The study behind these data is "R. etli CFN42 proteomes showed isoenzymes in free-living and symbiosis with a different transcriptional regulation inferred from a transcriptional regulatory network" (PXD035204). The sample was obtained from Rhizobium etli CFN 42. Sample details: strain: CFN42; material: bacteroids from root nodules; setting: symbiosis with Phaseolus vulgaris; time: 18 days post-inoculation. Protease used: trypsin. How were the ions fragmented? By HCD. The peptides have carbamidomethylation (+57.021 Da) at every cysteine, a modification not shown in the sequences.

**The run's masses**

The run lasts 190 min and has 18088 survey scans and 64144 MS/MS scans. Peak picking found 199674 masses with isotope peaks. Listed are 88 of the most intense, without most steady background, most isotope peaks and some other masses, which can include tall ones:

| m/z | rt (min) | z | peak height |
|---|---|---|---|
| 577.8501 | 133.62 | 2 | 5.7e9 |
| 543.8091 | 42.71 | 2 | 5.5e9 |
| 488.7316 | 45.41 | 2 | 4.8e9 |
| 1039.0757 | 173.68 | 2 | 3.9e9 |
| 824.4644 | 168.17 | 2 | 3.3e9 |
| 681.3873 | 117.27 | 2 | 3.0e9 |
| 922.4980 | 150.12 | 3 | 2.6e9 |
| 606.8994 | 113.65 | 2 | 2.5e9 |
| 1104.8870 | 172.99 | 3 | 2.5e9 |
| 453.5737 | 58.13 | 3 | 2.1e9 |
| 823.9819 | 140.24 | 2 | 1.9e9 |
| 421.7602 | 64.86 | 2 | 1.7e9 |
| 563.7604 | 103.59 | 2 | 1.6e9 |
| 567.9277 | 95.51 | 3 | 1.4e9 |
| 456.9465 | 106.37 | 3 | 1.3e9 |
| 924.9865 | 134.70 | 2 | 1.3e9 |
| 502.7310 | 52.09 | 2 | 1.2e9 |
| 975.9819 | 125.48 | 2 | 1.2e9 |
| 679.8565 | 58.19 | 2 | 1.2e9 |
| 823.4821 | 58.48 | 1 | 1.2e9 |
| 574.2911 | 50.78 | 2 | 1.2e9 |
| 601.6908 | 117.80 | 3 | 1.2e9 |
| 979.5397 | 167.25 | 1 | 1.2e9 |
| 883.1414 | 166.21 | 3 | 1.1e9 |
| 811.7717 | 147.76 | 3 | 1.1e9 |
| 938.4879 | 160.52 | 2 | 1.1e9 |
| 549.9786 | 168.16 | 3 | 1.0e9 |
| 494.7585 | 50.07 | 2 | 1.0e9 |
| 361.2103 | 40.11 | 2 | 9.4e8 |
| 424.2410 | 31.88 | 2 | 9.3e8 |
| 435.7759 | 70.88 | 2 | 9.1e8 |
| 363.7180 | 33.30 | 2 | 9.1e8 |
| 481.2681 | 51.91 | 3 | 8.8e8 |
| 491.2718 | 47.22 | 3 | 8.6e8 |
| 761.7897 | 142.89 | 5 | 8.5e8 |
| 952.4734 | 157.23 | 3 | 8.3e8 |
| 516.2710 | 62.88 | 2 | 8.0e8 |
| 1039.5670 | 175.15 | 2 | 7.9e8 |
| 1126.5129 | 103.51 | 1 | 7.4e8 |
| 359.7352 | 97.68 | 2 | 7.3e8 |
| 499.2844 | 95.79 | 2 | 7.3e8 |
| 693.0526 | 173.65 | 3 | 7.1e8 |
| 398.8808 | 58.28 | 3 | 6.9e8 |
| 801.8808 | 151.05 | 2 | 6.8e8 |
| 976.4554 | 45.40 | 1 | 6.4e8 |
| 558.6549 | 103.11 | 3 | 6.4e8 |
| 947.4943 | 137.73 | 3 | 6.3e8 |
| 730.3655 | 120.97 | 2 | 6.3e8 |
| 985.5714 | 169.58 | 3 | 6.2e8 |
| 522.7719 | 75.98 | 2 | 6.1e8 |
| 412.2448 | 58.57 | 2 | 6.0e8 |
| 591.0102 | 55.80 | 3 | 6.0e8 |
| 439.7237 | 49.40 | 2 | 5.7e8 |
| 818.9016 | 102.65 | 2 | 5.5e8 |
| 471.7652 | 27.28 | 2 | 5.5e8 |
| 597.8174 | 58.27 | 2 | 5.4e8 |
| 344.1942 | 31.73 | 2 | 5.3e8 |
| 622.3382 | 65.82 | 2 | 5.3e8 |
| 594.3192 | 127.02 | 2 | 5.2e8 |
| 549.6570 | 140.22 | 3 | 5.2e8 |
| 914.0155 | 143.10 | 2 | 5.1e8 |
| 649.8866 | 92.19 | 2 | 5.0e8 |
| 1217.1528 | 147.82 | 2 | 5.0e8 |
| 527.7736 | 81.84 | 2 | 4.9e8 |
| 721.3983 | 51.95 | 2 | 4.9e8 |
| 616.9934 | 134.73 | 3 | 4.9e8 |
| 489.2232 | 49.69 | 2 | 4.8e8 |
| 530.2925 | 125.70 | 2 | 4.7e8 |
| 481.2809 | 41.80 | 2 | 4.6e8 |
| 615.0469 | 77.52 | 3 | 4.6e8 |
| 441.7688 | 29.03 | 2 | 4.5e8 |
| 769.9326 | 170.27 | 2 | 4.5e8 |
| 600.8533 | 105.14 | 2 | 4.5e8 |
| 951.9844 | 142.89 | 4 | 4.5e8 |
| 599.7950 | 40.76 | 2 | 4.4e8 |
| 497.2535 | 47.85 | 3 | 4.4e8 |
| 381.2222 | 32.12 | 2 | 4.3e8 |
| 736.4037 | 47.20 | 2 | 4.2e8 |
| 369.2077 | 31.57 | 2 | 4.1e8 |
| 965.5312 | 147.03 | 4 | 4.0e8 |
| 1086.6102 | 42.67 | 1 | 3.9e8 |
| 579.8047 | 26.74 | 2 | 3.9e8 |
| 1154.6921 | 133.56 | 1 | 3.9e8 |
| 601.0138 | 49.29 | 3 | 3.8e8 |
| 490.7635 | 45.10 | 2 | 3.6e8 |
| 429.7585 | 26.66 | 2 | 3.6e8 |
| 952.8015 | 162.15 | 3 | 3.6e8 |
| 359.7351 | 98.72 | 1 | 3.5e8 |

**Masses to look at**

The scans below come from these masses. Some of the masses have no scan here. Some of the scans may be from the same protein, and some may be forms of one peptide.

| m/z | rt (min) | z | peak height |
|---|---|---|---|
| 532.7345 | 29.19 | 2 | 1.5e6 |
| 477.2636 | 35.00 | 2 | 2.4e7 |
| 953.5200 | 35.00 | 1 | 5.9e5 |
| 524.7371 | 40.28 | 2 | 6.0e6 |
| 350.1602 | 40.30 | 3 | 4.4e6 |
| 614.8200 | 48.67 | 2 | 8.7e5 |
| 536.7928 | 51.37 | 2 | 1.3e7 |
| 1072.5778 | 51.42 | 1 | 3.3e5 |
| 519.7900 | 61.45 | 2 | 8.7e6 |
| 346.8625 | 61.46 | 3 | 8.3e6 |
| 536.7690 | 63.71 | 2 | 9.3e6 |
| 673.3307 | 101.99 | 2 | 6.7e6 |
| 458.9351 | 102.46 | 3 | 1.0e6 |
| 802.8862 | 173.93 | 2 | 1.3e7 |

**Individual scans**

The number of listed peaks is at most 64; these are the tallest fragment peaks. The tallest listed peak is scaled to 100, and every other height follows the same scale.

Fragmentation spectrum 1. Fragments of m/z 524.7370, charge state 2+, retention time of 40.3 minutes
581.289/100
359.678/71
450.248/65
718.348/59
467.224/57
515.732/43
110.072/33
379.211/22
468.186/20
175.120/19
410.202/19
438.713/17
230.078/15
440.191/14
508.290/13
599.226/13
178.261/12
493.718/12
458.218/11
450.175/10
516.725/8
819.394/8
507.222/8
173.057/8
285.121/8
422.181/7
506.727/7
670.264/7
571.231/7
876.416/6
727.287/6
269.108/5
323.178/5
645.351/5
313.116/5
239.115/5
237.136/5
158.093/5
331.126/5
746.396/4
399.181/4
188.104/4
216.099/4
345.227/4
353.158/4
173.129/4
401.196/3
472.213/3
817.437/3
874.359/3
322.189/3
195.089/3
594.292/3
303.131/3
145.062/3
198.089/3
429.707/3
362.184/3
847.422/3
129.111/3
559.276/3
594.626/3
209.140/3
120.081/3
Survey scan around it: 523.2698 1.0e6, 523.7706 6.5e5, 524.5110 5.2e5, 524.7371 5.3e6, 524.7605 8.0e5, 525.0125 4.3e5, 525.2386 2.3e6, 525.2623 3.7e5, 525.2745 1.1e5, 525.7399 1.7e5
Matched peaks: 175.120: y1 +R, 322.189: y2 +F, 379.211: y3 +G, 450.248: y4 +A, 581.289: y5 +M, 718.348: y6 +H, 359.678: y6++, 819.394: y7 +T, 410.202: y7++, 876.416: y8 +G, 438.713: y8++, 467.224: y9++ +G, 173.057: b2 +DG, 230.078: b3 +G, 331.126: b4 +T, 468.186: b5 +H, 599.226: b6 +M, 670.264: b7 +A, 727.287: b8 +G, 874.359: b9 +F, 158.093: y1-NH3, 362.184: y3-NH3, 401.196: y7-H2O++, 429.707: y8-H2O++, 458.218: y9-H2O++, 313.116: b4-H2O, 450.175: b5-H2O, 145.062: a2, 303.131: a4, 440.191: a5, 571.231: a6, 515.732: parent-H2O++, 198.089: internal GGT-H2O, 216.099: internal GGT, 239.115: internal TH, 269.108: internal HM, 353.158: internal GGTH, 110.072: Imm-H, 120.081: Imm-F
Interpretation: DGGTHMAGFR, probability 99%
From: DNA gyrase subunit B (gyrB, Q2KE90)

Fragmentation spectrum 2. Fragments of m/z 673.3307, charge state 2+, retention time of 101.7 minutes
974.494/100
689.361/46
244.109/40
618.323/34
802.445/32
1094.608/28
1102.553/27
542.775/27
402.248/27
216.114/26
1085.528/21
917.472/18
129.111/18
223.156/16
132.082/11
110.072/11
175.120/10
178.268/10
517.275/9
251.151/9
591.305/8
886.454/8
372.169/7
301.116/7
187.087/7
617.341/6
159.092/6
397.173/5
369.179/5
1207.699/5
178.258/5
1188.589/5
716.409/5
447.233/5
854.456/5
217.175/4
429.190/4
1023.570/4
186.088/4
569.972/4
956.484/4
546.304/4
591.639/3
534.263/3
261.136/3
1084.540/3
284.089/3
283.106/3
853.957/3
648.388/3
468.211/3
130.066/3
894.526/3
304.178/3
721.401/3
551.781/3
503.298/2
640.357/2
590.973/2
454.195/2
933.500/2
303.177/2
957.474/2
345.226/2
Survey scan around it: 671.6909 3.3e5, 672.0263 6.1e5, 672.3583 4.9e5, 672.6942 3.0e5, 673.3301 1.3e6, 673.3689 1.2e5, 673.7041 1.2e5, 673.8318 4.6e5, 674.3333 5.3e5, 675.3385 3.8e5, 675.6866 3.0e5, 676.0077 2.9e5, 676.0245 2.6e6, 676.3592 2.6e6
Matched peaks: 175.120: y1 +R, 345.226: y3 +GL, 402.248: y4 +G, 517.275: y5 +D, 618.323: y6 +T, 689.361: y7 +A, 802.445: y8 +L, 917.472: y9 +D, 974.494: y10 +G, 1102.553: y11 +Q, 551.781: y11++, 244.109: b2 +GW, 372.169: b3 +Q, 429.190: b4 +G, 956.484: y10-H2O, 957.474: y10-NH3, 1084.540: y11-H2O, 1085.528: y11-NH3, 542.775: y11-H2O++, 216.114: a2, 186.088: internal QG, 301.116: internal QGD, 159.092: Imm-W
Interpretation: GWQGDLATDGGLR, probability 99%
From: DNA gyrase subunit B (gyrB, Q2KE90)

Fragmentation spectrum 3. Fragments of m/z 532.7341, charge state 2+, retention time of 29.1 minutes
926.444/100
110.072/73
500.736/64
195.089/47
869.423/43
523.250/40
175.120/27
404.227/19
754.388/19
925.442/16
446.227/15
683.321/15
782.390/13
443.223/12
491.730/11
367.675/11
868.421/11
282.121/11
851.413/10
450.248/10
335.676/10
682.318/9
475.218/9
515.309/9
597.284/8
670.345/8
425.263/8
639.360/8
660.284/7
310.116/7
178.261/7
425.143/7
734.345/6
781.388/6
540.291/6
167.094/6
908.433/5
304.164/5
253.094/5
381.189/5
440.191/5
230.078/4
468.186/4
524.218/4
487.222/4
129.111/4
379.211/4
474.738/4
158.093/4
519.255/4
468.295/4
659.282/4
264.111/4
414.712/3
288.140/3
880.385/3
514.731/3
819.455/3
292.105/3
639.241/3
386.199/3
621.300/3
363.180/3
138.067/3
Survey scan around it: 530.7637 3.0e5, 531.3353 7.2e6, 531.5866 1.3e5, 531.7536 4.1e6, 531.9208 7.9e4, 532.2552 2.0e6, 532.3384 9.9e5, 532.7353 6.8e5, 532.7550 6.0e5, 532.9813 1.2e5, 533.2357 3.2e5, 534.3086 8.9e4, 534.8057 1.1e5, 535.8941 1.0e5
Relative to scan 1, the neutral mass is about 15.99 Da heavier. The peaks in common include that scan's b3, b5, y1, y3 and y4. Shifted by that mass, divided by the ion's charge: scan 1's y5 to 597.284, y6 to 734.345, y6++ to 367.675, y9++ to 475.218.
Matched peaks: 175.120: y1 +R, 379.211: y3 +GF, 450.248: y4 +A, 597.284: y5 +M[+15.9949], 734.345: y6 +H, 367.675: y6++, 475.218: y9++ +GGT, 230.078: b3 +DGG, 468.186: b5 +TH, 158.093: y1-NH3, 670.345: y6-CH4SO, 335.676: y6-CH4SO++, 443.223: y9-CH4SO++, 440.191: a5, 500.736: parent-CH4SO++, 524.218: parent-NH3++, 110.072: Imm-H
Interpretation: DGGTHM[+15.9949]AGFR, probability 99%
From: DNA gyrase subunit B (gyrB, Q2KE90)

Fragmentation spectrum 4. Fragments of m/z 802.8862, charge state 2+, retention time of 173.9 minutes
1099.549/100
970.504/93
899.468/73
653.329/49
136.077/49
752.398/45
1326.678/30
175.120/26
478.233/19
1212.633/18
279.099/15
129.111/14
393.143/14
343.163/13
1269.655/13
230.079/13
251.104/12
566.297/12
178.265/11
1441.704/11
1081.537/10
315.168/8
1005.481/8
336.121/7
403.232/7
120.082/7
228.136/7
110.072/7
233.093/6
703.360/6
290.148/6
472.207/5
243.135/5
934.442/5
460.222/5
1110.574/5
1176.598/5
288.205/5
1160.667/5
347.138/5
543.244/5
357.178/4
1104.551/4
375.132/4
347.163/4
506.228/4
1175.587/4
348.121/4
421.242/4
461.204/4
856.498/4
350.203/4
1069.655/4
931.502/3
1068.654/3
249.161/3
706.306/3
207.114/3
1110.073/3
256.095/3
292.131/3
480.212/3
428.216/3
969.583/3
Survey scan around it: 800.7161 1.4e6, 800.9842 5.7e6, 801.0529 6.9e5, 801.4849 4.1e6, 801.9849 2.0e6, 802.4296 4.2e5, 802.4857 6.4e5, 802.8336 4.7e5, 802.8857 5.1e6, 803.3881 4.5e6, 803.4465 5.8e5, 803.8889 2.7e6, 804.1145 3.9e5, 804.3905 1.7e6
Matched peaks: 175.120: y1 +R, 290.148: y2 +D, 403.232: y3 +L, 566.297: y4 +Y, 653.329: y5 +S, 752.398: y6 +V, 899.468: y7 +F, 970.504: y8 +A, 1099.549: y9 +E, 1212.633: y10 +L, 1269.655: y11 +G, 1326.678: y12 +G, 1441.704: y13 +D, 279.099: b2 +YD, 336.121: b3 +G, 393.143: b4 +G, 506.228: b5 +L, 706.306: b7 +EA, 1081.537: y9-H2O, 375.132: b4-H2O, 934.442: b9-H2O, 251.104: a2, 478.233: a5, 228.136: internal GGL, 230.079: internal DGG, 243.135: internal LE, 343.163: internal DGGL, 357.178: internal GGLE, 120.082: Imm-F, 136.077: Imm-Y
Interpretation: YDGGLEAFVSYLDR, probability 99%
From: DNA gyrase subunit B (gyrB, Q2KE90)

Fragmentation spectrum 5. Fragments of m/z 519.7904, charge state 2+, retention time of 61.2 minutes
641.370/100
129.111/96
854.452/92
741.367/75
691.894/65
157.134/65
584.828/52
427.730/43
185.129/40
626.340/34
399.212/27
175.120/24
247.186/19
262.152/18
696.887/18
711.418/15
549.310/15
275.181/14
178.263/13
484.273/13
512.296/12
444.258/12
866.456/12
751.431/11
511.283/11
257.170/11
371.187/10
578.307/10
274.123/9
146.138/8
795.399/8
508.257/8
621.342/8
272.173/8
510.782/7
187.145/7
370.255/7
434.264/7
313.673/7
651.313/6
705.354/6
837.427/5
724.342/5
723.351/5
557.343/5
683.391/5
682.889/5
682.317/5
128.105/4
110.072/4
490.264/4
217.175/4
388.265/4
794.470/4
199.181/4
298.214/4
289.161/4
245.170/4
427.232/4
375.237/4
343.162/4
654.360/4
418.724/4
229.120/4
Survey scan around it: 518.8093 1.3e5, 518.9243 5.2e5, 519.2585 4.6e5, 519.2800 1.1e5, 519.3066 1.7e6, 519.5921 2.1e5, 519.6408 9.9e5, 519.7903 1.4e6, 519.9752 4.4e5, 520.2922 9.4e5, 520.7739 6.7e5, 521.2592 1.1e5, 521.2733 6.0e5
Matched peaks: 175.120: y1 +R, 262.152: y2 +S, 399.212: y3 +H, 512.296: y4 +L, 626.340: y5 +N, 313.673: y5++, 741.367: y6 +D, 371.187: y6++, 854.452: y7 +L, 427.730: y7++, 484.273: y8++ +L, 185.129: b2 +AL, 298.214: b3 +L, 723.351: y6-H2O, 724.342: y6-NH3, 837.427: y7-NH3, 418.724: y7-H2O++, 157.134: a2, 510.782: parent-H2O++, 229.120: internal LD, 343.162: internal LDN, 110.072: Imm-H
Interpretation: ALLDNLHSR, probability 99%
From: DNA gyrase subunit B (gyrB, Q2KE90)
Likely interfering peptide: EHVGDLAQNTDLSR [z=3] - 375.237: y3, 490.264: y4, 651.313: b6, 705.354: y6

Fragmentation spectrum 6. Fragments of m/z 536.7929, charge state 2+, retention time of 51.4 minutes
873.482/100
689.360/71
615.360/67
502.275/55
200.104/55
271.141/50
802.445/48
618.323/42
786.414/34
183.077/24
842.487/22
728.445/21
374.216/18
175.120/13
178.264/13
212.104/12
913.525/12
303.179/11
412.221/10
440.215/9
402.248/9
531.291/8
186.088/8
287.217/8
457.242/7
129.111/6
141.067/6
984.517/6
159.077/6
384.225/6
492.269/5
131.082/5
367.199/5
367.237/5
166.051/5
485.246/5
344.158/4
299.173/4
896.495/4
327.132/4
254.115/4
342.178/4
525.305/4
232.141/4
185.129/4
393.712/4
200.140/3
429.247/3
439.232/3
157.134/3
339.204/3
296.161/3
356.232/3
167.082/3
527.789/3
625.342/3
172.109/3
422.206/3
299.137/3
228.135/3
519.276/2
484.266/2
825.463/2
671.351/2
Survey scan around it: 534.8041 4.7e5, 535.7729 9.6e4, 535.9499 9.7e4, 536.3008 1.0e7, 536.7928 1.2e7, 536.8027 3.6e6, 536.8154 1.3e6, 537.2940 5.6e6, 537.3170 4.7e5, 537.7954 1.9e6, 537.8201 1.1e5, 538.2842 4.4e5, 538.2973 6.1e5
Matched peaks: 175.120: y1 +R, 232.141: y2 +G, 303.179: y3 +A, 402.248: y4 +V, 531.291: y5 +E, 618.323: y6 +S, 689.360: y7 +A, 802.445: y8 +L, 873.482: y9 +A, 200.104: b2 +AQ, 271.141: b3 +A, 384.225: b4 +L, 671.351: y7-H2O, 984.517: y10-NH3, 492.269: y10-H2O++, 183.077: b2-NH3, 254.115: b3-NH3, 367.199: b4-NH3, 172.109: a2, 356.232: a4, 527.789: parent-H2O++, 157.134: internal AL-CO, 185.129: internal AL, 228.135: internal VAG
Interpretation: AQALASEVAGR, probability 99%
From: DNA gyrase subunit B (gyrB, Q2KE90)
Likely interfering peptide: GTANLIQAQR [z=2] - 159.077: b2, 344.158: b4, 374.216: y3, 457.242: b5, 502.275: y4, 615.360: y5, 728.445: y6, 842.487: y7, 913.525: y8

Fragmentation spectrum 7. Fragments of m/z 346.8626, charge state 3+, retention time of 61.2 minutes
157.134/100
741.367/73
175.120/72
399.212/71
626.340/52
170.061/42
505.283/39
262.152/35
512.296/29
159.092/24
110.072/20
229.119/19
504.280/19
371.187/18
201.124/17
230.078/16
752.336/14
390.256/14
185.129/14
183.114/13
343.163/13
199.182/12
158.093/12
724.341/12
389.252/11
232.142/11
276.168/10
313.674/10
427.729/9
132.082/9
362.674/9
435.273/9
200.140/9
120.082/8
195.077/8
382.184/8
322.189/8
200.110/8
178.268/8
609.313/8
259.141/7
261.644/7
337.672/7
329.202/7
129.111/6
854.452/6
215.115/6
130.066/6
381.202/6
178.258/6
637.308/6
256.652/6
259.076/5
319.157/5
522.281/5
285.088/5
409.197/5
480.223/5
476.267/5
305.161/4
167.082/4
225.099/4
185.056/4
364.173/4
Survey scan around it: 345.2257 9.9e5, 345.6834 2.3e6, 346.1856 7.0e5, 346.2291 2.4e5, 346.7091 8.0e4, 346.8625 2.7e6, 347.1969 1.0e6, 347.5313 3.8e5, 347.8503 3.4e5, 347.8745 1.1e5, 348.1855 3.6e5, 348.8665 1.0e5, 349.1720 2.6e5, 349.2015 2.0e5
The same neutral mass as scan 5, at another charge and at about the same time. The peaks in common include that scan's y3, y4, y5, y5++, y6, y6++, y7 and y7++.
Matched peaks: 175.120: y1 +R, 262.152: y2 +S, 399.212: y3 +H, 200.110: y3++, 512.296: y4 +L, 256.652: y4++, 626.340: y5 +N, 313.674: y5++, 741.367: y6 +D, 371.187: y6++, 854.452: y7 +L, 427.729: y7++, 185.129: b2 +AL, 158.093: y1-NH3, 381.202: y3-H2O, 382.184: y3-NH3, 609.313: y5-NH3, 305.161: y5-NH3++, 724.341: y6-NH3, 362.674: y6-NH3++, 157.134: a2, 201.124: internal LD-CO, 225.099: internal HS, 229.119: internal LD, 230.078: internal DN, 343.163: internal LDN, 480.223: internal DNLH, 110.072: Imm-H
Interpretation: ALLDNLHSR, probability 99%
From: DNA gyrase subunit B (gyrB, Q2KE90)

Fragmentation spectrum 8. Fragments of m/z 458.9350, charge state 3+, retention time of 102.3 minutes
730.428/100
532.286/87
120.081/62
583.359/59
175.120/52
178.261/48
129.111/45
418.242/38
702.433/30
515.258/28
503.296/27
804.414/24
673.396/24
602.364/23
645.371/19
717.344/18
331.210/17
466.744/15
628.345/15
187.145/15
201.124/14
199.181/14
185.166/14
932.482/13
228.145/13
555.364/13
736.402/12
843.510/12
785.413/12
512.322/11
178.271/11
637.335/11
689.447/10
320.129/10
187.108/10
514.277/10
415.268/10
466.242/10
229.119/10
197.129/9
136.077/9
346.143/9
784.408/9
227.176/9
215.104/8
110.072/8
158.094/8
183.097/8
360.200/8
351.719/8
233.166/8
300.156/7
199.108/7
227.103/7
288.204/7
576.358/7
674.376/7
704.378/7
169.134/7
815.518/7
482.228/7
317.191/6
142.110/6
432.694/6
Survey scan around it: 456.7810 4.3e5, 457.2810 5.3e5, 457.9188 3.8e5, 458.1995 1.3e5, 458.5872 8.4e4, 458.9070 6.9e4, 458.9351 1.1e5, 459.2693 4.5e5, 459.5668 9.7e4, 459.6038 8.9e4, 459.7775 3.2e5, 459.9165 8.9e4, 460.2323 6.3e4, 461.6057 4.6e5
Matched peaks: 175.120: y1 +R, 331.210: y3 +GV, 418.242: y4 +S, 532.286: y5 +N, 645.371: y6 +L, 512.322: b4, 583.359: b5 +A, 730.428: b6 +F, 843.510: b7 +L, 158.094: y1-NH3, 514.277: y5-H2O, 515.258: y5-NH3, 628.345: y6-NH3, 555.364: a5, 702.433: a6, 815.518: a7, 120.081: Imm-F
Interpretation: LRELAFLNSGVR, probability 99%
From: DNA gyrase subunit B (gyrB, Q2KE90)

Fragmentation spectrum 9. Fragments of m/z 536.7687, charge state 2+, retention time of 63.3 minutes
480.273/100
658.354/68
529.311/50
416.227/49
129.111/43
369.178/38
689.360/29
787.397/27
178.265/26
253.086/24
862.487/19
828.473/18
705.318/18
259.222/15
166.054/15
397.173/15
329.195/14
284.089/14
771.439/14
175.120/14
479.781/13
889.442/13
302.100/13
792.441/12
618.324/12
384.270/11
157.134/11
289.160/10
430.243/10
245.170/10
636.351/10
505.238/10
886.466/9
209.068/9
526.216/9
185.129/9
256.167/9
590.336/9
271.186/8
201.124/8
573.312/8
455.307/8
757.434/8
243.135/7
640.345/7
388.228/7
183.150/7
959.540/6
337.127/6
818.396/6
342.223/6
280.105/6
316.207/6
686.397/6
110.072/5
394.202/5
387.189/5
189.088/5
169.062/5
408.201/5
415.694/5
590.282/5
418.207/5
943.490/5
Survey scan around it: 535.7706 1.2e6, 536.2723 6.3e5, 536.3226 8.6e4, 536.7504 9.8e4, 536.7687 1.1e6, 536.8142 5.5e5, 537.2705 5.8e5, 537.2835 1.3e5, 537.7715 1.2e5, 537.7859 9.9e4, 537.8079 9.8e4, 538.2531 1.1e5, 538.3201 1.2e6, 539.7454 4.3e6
Matched peaks: 175.120: y1 +R, 329.195: y3 +GP, 416.227: y4 +S, 529.311: y5 +I, 658.354: y6 +E, 771.439: y7 +I, 886.466: y8 +D, 943.490: y9 +G, 302.100: b3 +EGD, 640.345: y6-H2O, 169.062: b2-H2O, 284.089: b3-H2O, 397.173: b4-H2O, 526.216: b5-H2O, 387.189: internal EISG
Interpretation: EGDIEISGPR, probability 99%
From: DNA gyrase subunit B (gyrB, Q2KE90)

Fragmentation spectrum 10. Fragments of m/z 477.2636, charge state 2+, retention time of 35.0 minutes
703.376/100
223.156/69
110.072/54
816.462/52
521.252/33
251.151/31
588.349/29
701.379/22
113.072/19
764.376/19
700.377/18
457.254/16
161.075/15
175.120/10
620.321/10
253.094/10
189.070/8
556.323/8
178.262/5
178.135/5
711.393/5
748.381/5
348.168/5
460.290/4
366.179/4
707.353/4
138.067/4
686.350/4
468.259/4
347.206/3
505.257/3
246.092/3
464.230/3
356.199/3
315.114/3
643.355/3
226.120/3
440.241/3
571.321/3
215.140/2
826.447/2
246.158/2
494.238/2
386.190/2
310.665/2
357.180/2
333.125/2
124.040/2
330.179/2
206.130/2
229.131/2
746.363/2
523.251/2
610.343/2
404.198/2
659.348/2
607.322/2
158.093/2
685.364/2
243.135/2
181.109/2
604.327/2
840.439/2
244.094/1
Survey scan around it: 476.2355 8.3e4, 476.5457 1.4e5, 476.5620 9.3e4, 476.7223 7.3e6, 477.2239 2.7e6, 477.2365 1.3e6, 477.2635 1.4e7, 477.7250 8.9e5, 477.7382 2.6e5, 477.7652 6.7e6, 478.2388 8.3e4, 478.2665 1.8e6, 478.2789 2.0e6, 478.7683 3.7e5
Matched peaks: 175.120: y1 +R, 246.158: y2 +A, 347.206: y3 +T, 460.290: y4 +L, 588.349: y5 +Q, 703.376: y6 +D, 816.462: y7 +I, 251.151: b2 +HI, 366.179: b3 +D, 494.238: b4 +Q, 607.322: b5 +L, 158.093: y1-NH3, 229.131: y2-NH3, 330.179: y3-NH3, 571.321: y5-NH3, 685.364: y6-H2O, 686.350: y6-NH3, 348.168: b3-H2O, 223.156: a2, 468.259: parent-H2O++, 215.140: internal LT, 244.094: internal DQ, 357.180: internal IDQ, 110.072: Imm-H
Interpretation: HIDQLTAR, probability 99%
From: DNA gyrase subunit B (gyrB, Q2KE90)

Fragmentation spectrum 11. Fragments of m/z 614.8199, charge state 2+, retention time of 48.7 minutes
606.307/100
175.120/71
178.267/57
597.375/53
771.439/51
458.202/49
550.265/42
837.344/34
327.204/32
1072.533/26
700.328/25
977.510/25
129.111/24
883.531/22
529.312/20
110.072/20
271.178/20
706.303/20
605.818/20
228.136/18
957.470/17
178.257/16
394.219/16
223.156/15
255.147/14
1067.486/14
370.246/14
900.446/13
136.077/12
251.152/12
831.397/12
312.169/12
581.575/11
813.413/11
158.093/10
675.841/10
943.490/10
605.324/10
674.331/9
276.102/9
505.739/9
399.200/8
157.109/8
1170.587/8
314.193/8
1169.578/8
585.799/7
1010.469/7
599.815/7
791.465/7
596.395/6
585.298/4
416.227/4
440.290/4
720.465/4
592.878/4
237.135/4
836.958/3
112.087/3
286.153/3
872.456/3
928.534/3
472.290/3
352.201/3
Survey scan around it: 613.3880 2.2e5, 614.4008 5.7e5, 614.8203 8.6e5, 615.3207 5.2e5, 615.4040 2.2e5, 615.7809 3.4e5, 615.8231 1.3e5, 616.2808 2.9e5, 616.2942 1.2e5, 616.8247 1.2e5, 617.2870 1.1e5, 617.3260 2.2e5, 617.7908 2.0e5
Compared with scan 9, this peptide measures about 156.10 Da heavier. Shared peaks include that scan's y1, y4, y5, y7 and y9. Shifted by that mass: scan 9's b3 to 458.202 (b4 here).
Matched peaks: 175.120: y1 +R, 416.227: y4 +SGP, 529.312: y5 +I, 771.439: y7 +IE, 943.490: y9 +GD, 1072.533: y10 +E, 286.153: b2 +RE, 458.202: b4 +GD, 700.328: b6 +IE, 813.413: b7 +I, 900.446: b8 +S, 957.470: b9 +G, 157.109: y1-H2O, 158.093: y1-NH3, 255.147: y2-NH3, 312.169: y3-NH3, 399.200: y4-NH3, 872.456: a8, 605.818: parent-H2O++, 606.307: parent-NH3++, 112.087: Imm-R-NH3
Interpretation: REGDIEISGPR, probability 99%
From: DNA gyrase subunit B (gyrB, Q2KE90)

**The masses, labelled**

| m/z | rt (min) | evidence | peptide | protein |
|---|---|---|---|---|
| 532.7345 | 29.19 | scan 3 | DGGTHM[+15.9949]AGFR | gyrB |
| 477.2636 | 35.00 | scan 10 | HIDQLTAR | gyrB |
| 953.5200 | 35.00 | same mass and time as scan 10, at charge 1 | HIDQLTAR | gyrB |
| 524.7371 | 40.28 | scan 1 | DGGTHMAGFR | gyrB |
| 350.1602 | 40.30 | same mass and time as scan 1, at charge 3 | DGGTHMAGFR | gyrB |
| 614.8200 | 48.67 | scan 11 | REGDIEISGPR | gyrB |
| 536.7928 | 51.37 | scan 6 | AQALASEVAGR | gyrB |
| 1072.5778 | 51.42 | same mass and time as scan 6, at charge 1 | AQALASEVAGR | gyrB |
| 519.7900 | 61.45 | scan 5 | ALLDNLHSR | gyrB |
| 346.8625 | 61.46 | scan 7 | ALLDNLHSR | gyrB |
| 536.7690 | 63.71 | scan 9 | EGDIEISGPR | gyrB |
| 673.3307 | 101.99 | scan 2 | GWQGDLATDGGLR | gyrB |
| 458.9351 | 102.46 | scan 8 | LRELAFLNSGVR | gyrB |
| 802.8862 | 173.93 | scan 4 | YDGGLEAFVSYLDR | gyrB |

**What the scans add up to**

- Scans 1, 2, 3, 4, 5, 6, 7, 8, 9, 10 and 11: 9 peptides of DNA gyrase subunit B (gyrB, Q2KE90). These scans cover residues 201-212, 230-243, 289-298, 603-611, 637-647, 658-670, 696-703 and 717-727 of its 811 residues.